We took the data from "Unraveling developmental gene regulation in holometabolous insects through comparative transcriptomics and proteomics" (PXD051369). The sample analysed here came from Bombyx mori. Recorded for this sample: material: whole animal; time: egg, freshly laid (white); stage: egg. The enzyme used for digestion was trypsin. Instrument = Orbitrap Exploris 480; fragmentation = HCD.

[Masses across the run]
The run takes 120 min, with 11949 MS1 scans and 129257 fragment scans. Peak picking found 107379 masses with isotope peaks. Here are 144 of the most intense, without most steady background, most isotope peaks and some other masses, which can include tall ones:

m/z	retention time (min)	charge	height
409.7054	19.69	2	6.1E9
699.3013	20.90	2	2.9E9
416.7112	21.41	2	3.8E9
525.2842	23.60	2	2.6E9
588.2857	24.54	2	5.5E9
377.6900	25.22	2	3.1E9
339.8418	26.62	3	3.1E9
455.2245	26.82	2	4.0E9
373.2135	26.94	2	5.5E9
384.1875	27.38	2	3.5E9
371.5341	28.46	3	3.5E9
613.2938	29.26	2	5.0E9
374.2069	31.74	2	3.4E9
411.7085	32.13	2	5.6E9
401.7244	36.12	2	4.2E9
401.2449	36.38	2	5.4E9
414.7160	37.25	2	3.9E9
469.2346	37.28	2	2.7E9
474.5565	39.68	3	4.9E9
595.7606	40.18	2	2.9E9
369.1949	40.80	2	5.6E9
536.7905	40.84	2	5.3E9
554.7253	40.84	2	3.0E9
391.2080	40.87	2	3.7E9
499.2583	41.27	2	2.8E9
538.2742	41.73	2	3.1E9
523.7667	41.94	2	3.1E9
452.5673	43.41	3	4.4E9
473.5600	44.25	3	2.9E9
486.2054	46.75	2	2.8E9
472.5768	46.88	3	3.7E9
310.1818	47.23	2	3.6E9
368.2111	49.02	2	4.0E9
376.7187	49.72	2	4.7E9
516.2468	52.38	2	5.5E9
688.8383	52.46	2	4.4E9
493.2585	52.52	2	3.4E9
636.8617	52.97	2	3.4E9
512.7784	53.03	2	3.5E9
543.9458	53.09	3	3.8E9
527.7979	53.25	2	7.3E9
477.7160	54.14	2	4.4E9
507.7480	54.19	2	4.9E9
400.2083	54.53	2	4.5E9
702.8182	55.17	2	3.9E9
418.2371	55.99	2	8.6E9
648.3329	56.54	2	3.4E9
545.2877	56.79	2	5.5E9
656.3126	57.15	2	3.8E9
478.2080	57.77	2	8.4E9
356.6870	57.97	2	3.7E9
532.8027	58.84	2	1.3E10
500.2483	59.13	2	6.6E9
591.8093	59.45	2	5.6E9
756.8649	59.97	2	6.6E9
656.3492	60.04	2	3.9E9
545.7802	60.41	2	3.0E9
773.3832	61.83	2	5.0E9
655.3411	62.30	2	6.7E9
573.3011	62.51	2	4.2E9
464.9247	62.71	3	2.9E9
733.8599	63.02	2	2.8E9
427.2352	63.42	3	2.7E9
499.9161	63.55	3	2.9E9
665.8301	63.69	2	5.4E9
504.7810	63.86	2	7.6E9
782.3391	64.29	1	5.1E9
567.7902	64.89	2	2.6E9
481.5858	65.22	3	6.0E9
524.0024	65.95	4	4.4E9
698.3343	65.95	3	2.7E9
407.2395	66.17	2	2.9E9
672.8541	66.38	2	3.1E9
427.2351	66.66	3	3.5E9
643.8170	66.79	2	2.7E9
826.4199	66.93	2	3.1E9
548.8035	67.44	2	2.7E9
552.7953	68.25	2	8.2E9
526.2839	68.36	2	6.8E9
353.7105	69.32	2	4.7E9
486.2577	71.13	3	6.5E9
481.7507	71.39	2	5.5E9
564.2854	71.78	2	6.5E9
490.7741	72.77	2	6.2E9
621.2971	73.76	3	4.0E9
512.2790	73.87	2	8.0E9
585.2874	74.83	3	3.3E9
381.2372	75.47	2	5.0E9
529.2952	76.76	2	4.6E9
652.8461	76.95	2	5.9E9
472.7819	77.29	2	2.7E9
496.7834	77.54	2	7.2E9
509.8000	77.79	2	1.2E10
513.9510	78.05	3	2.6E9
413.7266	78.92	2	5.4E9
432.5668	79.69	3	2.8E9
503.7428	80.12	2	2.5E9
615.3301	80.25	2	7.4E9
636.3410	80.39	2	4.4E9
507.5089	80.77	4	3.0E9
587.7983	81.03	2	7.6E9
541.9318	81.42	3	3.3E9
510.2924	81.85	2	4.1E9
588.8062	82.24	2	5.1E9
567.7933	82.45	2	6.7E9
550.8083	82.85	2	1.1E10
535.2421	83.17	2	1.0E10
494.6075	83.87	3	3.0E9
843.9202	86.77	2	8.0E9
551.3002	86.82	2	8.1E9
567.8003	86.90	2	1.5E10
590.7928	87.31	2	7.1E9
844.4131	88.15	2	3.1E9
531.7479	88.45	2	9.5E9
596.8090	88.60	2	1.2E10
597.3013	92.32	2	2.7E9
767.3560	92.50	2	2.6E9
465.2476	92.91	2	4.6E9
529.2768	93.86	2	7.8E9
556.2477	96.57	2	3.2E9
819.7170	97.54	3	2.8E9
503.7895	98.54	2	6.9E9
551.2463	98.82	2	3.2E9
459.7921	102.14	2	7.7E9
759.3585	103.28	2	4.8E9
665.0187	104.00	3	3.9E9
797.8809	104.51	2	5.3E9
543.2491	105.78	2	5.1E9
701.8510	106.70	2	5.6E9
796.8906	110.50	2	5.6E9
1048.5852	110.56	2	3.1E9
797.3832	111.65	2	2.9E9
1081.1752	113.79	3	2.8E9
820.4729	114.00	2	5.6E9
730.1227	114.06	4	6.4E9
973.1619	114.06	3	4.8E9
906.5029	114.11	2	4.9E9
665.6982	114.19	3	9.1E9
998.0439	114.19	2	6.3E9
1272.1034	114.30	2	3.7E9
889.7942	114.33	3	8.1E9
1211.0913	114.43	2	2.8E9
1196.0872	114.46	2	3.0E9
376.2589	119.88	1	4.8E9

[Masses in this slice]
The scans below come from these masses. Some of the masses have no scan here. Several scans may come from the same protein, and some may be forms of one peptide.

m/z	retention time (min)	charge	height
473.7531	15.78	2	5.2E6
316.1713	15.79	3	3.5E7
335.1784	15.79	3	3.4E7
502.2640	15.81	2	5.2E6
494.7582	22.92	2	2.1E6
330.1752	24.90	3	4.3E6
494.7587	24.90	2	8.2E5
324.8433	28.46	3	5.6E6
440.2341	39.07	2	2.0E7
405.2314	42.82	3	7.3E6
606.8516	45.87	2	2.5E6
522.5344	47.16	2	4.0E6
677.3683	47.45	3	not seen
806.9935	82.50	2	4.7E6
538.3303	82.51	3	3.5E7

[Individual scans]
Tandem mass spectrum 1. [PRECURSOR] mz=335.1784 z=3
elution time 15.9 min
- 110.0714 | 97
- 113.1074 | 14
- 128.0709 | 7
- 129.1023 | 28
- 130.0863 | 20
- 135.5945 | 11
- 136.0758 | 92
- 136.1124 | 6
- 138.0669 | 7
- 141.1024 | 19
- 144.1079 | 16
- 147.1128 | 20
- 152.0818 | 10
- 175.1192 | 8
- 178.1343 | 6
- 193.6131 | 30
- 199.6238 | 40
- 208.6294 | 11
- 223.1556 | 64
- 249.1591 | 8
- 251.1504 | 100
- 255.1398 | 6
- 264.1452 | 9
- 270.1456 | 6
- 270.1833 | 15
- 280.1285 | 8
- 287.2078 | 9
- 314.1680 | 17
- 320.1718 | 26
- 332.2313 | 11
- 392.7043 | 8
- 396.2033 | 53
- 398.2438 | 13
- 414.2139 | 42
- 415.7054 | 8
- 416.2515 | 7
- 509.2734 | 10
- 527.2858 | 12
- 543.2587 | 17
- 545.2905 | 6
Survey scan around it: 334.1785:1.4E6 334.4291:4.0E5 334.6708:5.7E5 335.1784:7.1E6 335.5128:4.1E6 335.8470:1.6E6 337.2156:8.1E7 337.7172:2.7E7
Rank 1: HLYEEK[+57.0215]K
Confidence in the match: very likely, 90%
From: Low molecular mass lipoprotein 3 (LP3, Q00802) (or a close relative)
Labelled peaks:
y1	147.1128
y2	332.2313
b2	251.1504
b3	414.2139
b4	543.2587
y1-H2O	129.1023
y1-NH3	130.0863
b3-H2O	396.2033
a2	223.1556
imm. H	110.0714
imm. Y	136.0758

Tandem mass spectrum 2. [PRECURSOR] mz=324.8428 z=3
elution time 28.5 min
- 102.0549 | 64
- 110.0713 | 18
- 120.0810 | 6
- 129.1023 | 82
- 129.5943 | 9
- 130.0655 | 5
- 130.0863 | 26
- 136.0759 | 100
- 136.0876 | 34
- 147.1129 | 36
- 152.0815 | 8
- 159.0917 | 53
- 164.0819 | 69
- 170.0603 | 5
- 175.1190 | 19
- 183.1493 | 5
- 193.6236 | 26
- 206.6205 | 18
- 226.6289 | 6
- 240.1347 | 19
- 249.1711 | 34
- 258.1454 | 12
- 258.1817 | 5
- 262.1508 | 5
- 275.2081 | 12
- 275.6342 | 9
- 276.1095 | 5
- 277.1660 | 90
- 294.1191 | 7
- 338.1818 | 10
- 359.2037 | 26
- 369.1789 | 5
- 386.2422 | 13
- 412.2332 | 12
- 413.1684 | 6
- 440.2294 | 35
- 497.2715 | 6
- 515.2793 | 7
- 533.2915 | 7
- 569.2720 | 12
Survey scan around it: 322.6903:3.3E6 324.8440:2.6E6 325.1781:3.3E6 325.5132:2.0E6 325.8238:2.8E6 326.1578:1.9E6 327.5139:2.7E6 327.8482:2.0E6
Rank 1: [+26.0157]-HLYEEKK
Confidence in the match: very likely, 85%
From: Low molecular mass lipoprotein 3 (LP3, Q00802) (or a close relative)
Labelled peaks:
y1	147.1129
y2	275.2081
y4	533.2915
b1	164.0819
b2	277.1660
b3	440.2294
b4	569.2720
y1-H2O	129.1023
y1-NH3	130.0863
y2-NH3	258.1817
y2-NH3^2	129.5943
y3-H2O	386.2422
y3-H2O^2	193.6236
y4-H2O	515.2793
y4-H2O^2	258.1454
a1	136.0876
a2	249.1711
a3	412.2332
imm. E	102.0549
imm. H	110.0713
imm. Y	136.0759

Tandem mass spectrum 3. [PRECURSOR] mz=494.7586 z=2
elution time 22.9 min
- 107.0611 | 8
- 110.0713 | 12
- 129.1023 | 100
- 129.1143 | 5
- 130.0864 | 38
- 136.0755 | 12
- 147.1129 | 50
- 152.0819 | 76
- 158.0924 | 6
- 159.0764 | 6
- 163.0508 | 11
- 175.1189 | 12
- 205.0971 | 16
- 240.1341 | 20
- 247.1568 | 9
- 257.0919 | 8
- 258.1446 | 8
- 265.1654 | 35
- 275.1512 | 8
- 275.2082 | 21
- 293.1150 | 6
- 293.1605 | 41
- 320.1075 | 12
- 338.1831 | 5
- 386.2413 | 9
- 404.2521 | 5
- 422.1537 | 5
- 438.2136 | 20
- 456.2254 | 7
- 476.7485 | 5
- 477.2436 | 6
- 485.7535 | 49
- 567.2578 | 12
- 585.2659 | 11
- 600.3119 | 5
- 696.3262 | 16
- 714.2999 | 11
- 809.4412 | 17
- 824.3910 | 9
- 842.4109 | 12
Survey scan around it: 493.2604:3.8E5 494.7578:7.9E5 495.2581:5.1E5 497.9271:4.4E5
Relative to scan 2, this peptide measures about 16.00 Da heavier. Shared peaks include scan 2's y1 and y2. Moved by the same mass: scan 2's b2 to 293.1605, b3 to 456.2254, b4 to 585.2659.
Rank 1: [+42.0106]-HLYEEKK
Confidence in the match: likely, 80%
From: Low molecular mass lipoprotein 3 (LP3, Q00802) (or a close relative), if the peptide is right
Labelled peaks:
y1	147.1129
y2	275.2082
y3	404.2521
y6	809.4412
b2	293.1605
b3	456.2254
b4	585.2659
b5	714.2999
b6	842.4109
y1-H2O	129.1023
y1-NH3	130.0864
y3-H2O	386.2413
y4-H2O^2	258.1446
b2-H2O	275.1512
b3-H2O	438.2136
b4-H2O	567.2578
b6-H2O	824.3910
a1	152.0819
a2	265.1654
parent-H2O^2	485.7535
internal YE	293.1150
internal YEE	422.1537
imm. H	110.0713
imm. Y	136.0755

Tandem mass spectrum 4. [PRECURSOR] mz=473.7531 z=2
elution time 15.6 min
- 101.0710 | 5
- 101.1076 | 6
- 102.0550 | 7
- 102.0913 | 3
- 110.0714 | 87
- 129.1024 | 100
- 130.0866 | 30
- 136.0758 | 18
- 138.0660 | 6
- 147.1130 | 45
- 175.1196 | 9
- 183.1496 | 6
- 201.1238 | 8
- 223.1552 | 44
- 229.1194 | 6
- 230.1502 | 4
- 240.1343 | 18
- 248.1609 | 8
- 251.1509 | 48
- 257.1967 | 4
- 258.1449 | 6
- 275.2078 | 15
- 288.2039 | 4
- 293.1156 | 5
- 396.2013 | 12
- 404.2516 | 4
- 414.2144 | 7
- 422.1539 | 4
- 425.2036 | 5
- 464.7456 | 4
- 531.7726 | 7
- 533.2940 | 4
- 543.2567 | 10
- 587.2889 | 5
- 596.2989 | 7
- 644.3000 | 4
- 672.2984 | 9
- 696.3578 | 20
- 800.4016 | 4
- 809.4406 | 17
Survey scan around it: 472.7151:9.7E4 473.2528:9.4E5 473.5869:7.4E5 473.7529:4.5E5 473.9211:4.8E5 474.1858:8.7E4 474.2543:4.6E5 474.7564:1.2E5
Relative to scan 1, the neutral mass is about 57.02 Da lighter. Shared peaks include that scan's b2, b3, b4 and y1. Moved by the same mass: scan 1's y2 to 275.2078.
Rank 1: HLYEEKK
Confidence in the match: near certain, 99%
From: Low molecular mass lipoprotein 3 (LP3, Q00802) (or a close relative)
Labelled peaks:
y1	147.1130
y2	275.2078
y3	404.2516
y4	533.2940
y5	696.3578
y6	809.4406
b2	251.1509
b3	414.2144
b4	543.2567
b5	672.2984
b6	800.4016
y1-H2O	129.1024
y1-NH3	130.0866
y2-H2O	257.1967
y4-H2O^2	258.1449
b3-H2O	396.2013
a2	223.1552
parent-H2O^2	464.7456
internal YE	293.1156
internal YEE	422.1539
imm. K	101.1076
imm. E	102.0550
imm. H	110.0714
imm. Y	136.0758

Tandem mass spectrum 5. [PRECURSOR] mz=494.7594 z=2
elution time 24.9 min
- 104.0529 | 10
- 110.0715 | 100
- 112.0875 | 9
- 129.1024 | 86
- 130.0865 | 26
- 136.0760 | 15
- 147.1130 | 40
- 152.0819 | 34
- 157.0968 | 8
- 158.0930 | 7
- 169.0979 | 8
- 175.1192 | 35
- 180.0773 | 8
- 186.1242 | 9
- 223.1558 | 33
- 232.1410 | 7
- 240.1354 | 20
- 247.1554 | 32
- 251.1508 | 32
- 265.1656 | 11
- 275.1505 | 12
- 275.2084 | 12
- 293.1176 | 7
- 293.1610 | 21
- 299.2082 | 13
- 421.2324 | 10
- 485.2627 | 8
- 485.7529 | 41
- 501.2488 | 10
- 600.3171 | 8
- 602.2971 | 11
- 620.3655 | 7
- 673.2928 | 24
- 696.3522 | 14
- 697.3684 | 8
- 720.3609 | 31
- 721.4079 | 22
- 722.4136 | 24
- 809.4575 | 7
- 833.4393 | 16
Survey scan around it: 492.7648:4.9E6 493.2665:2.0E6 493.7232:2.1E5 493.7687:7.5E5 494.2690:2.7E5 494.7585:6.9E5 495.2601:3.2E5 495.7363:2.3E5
Against scan 4, the neutral mass is about 42.01 Da heavier. Recurring here: that scan's y1, y2 and y5. Shifted by that mass: that scan's b2 to 293.1610.
Rank 1: [+42.0106]-HLYEEKK
Confidence in the match: very likely, 90%
From: Low molecular mass lipoprotein 3 (LP3, Q00802) (or a close relative)
Labelled peaks:
y1	147.1130
y2	275.2084
y5	696.3522
b1	180.0773
b2	293.1610
y1-H2O	129.1024
y1-NH3	130.0865
b2-H2O	275.1505
a1	152.0819
a2	265.1656
parent-H2O^2	485.7529
imm. H	110.0715
imm. Y	136.0760

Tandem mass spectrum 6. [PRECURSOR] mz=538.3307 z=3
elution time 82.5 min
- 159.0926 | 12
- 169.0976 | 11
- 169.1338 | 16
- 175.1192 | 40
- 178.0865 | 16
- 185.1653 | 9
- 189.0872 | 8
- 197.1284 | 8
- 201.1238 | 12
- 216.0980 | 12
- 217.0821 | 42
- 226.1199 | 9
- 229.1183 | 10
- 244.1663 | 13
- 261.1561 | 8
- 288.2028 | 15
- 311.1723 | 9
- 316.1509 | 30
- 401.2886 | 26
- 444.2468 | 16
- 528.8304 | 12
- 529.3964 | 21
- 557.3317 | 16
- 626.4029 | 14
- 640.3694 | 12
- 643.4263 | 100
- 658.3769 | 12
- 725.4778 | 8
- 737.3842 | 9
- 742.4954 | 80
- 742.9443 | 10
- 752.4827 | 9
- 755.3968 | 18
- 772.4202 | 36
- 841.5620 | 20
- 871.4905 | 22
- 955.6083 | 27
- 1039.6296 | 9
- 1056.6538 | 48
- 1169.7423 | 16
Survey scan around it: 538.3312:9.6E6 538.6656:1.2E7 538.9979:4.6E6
Rank 1: KSEVITNVVNKLIR
Confidence in the match: near certain, 99%
From: Low molecular mass lipoprotein 3 (LP3, Q00802) (or a close relative)
Labelled peaks:
y1	175.1192
y2	288.2028
y3	401.2886
y5	643.4263
y6	742.4954
y7	841.5620
y8	955.6083
y9	1056.6538
y9^2	528.8304
y10	1169.7423
y13^2	742.9443
b4	444.2468
b5	557.3317
b6	658.3769
b7	772.4202
b8	871.4905
y5-NH3	626.4029
y9-NH3	1039.6296
b6-H2O	640.3694
b7-NH3	755.3968
internal SE-CO	189.0872
internal EV-CO	201.1238
internal TN	216.0980
internal SE	217.0821
internal EV	229.1183
internal SEV	316.1509

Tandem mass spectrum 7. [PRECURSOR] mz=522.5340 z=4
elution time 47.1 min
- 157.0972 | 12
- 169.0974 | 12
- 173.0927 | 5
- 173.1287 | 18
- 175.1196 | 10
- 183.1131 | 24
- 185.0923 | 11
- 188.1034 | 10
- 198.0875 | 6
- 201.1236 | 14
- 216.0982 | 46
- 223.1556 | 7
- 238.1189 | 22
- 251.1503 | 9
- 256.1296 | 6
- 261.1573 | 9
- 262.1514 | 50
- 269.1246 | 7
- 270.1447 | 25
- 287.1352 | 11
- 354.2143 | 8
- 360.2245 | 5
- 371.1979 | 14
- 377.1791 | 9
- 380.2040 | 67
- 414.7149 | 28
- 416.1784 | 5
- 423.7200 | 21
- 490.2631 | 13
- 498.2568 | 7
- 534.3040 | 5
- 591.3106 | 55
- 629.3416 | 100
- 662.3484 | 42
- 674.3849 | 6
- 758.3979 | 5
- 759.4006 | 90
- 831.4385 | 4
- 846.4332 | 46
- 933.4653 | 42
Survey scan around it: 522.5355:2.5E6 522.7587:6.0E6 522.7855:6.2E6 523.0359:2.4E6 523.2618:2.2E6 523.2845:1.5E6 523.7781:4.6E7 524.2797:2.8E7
Rank 1: not identified

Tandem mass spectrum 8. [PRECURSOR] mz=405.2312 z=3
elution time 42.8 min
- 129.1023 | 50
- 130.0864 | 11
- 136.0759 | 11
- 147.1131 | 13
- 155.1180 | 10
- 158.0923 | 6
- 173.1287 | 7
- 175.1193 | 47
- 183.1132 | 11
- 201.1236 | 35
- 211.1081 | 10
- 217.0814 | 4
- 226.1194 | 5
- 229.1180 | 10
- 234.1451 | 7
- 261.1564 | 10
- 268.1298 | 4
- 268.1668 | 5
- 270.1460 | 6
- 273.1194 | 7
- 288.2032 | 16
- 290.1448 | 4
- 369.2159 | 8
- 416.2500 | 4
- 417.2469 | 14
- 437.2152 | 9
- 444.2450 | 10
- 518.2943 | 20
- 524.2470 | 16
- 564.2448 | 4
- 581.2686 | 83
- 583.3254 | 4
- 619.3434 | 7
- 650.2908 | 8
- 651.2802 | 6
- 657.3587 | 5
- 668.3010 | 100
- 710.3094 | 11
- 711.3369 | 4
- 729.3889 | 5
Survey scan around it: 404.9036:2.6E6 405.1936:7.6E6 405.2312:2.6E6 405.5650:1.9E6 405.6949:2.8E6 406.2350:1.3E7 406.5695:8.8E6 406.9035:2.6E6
Rank 1: KSEVITN[-17.0265]VVNK
Confidence in the match: long shot, 30%
Alternatives: KSEVITNVVN[-17.0265]K (long shot, 10%)
From: Low molecular mass lipoprotein 3 (LP3, Q00802) (or a close relative), if the peptide is right
Labelled peaks (first sequence):
y1	147.1131
y2	261.1564
y6	657.3587
b4	444.2450
y1-H2O	129.1023
y1-NH3	130.0864
y5-NH3^2	270.1460
a4	416.2500

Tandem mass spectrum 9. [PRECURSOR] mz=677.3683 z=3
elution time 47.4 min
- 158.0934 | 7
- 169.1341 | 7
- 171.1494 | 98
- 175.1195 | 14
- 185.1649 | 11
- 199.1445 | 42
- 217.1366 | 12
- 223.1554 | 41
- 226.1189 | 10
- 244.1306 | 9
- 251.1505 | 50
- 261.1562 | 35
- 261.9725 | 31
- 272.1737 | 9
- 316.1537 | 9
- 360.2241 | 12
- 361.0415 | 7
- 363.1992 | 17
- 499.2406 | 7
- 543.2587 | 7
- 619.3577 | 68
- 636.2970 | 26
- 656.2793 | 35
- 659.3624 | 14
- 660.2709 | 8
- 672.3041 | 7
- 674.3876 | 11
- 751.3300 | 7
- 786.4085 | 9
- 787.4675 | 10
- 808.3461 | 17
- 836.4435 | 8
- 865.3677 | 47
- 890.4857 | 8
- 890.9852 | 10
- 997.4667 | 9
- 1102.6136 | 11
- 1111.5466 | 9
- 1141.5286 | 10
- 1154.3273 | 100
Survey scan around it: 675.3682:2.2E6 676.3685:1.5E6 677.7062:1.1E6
Against scan 4, the neutral mass is about 1083.59 Da heavier. The peaks in common include that scan's b2, b4 and b5.
Rank 1: HLYEEKKSEVITNVVNK
Confidence in the match: near certain, 99%
From: Low molecular mass lipoprotein 3 (LP3, Q00802) (or a close relative)
Labelled peaks:
y2	261.1562
y3	360.2241
y6	674.3876
y7	787.4675
y10	1102.6136
y15^2	890.4857
b2	251.1505
b4	543.2587
b5	672.3041
b13^2	786.4085
y2-NH3	244.1306
a2	223.1554
internal SEV	316.1537
y15^2+i	890.9852

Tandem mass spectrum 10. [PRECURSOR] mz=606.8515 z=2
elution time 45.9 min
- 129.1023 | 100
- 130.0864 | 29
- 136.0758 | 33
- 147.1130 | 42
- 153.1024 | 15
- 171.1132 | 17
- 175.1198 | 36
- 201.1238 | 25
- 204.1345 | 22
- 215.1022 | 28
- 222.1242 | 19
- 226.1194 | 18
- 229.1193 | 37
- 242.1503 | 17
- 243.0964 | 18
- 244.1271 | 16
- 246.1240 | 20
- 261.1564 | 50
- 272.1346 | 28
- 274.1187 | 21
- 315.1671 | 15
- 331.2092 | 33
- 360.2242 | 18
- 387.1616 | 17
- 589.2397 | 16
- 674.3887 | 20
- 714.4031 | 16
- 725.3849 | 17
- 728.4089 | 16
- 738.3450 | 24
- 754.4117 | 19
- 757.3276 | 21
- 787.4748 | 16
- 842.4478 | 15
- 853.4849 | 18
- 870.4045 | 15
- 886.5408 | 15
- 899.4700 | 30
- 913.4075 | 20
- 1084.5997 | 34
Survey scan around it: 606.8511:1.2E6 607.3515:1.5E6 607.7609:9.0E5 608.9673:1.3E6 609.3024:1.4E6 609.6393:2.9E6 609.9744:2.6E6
Compared with scan 9, the neutral mass is about 817.39 Da lighter. Shared peaks include that scan's y2, y3, y6 and y7.
Rank 1: KS[-18.0106]EVITNVVNK
Confidence in the match: toss-up, 50%
Alternatives: KSE[-18.0106]VITNVVNK (long shot, 35%)
From: Low molecular mass lipoprotein 3 (LP3, Q00802) (or a close relative)
Labelled peaks (first sequence):
y1	147.1130
y2	261.1564
y3	360.2242
y6	674.3887
y7	787.4748
y8	886.5408
y10	1084.5997
b7	754.4117
b8	853.4849
y1-H2O	129.1023
y1-NH3	130.0864
y2-NH3	244.1271
internal TNV	315.1671

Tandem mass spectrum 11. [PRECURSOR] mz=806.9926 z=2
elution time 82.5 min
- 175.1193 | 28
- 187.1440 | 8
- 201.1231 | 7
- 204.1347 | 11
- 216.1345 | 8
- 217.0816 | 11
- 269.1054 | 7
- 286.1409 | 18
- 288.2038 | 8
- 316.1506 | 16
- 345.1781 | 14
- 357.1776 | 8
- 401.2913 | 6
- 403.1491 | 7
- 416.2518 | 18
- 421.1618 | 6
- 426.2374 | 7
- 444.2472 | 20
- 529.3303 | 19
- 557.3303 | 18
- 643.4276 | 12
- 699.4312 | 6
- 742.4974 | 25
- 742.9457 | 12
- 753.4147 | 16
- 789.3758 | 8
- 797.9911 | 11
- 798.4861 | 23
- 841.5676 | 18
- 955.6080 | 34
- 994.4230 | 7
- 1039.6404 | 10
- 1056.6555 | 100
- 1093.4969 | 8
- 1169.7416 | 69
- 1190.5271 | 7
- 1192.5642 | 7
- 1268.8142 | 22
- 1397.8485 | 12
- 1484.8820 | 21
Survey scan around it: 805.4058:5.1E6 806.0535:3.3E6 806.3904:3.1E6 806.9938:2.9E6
The same neutral mass as scan 6, in a different charge state and at about the same time. The peaks in common include scan 6's y3, y5, y6, y7, y8, y9, y10 and y13^2.
Rank 1: KSEVITNVVNKLIR
Confidence in the match: near certain, 99%
From: Low molecular mass lipoprotein 3 (LP3, Q00802) (or a close relative)
Labelled peaks:
y1	175.1193
y2	288.2038
y3	401.2913
y5	643.4276
y6	742.4974
y7	841.5676
y8	955.6080
y9	1056.6555
y10	1169.7416
y11	1268.8142
y12	1397.8485
y12^2	699.4312
y13	1484.8820
y13^2	742.9457
b2	216.1345
b3	345.1781
b4	444.2472
b5	557.3303
y9-NH3	1039.6404
b4-H2O	426.2374
a4	416.2518
parent-H2O^2	797.9911
parent-NH3^2	798.4861
internal SE	217.0816
internal SEV	316.1506

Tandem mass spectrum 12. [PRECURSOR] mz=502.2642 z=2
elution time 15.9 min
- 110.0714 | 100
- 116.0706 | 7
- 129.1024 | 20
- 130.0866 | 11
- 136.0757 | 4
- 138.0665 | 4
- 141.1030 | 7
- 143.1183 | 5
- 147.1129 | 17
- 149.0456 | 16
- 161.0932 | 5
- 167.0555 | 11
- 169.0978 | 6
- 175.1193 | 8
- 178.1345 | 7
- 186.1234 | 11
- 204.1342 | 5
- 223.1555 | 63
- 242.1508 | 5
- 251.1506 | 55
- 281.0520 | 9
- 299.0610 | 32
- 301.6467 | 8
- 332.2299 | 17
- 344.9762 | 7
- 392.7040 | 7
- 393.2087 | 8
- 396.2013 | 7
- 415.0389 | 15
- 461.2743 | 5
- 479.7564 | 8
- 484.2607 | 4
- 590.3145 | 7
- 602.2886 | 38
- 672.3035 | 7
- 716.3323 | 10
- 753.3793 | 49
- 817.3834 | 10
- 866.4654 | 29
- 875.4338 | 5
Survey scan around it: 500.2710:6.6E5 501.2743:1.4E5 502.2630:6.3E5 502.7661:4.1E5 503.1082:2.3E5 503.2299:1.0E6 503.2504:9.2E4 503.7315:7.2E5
Same neutral mass as scan 1, at another charge and at about the same time. Shared peaks include that scan's b2, y1 and y2.
Rank 1: HLYEEK[+57.0215]K
Confidence in the match: likely, 75%
From: Low molecular mass lipoprotein 3 (LP3, Q00802) (or a close relative), if the peptide is right
Labelled peaks:
y1	147.1129
y2	332.2299
y3	461.2743
y4	590.3145
y5	753.3793
y6	866.4654
b2	251.1506
b5	672.3035
y1-H2O	129.1024
y1-NH3	130.0866
b3-H2O	396.2013
a2	223.1555
imm. H	110.0714
imm. Y	136.0757

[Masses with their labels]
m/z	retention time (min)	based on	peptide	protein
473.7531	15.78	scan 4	HLYEEKK	LP3 (or a close relative)
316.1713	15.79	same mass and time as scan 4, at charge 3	HLYEEKK	LP3 (or a close relative)
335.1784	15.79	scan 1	HLYEEK[+57.0215]K	LP3 (or a close relative)
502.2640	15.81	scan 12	HLYEEK[+57.0215]K (uncertain)	LP3 (or a close relative), if the peptide is right
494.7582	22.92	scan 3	[+42.0106]-HLYEEKK (uncertain)	LP3 (or a close relative), if the peptide is right
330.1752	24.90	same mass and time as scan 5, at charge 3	[+42.0106]-HLYEEKK	LP3 (or a close relative)
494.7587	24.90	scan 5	[+42.0106]-HLYEEKK	LP3 (or a close relative)
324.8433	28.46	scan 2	[+26.0157]-HLYEEKK	LP3 (or a close relative)
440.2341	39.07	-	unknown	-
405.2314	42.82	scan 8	KSEVITN[-17.0265]VVNK (only a guess)	LP3 (or a close relative), if the peptide is right
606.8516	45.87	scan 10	KS[-18.0106]EVITNVVNK (site uncertain)	LP3 (or a close relative)
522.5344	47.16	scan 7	unknown	-
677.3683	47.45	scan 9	HLYEEKKSEVITNVVNK	LP3 (or a close relative)
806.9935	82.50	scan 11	KSEVITNVVNKLIR	LP3 (or a close relative)
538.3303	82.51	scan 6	KSEVITNVVNKLIR	LP3 (or a close relative)

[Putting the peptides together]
- Scans 1, 2, 4, 5, 6, 9, 10 and 11: 4 peptides of Low molecular mass lipoprotein 3 (LP3, Q00802). These scans cover residues 49-68 of its 256 residues. Each could also come from a close relative. Scans 3, 8 and 12 may belong here too.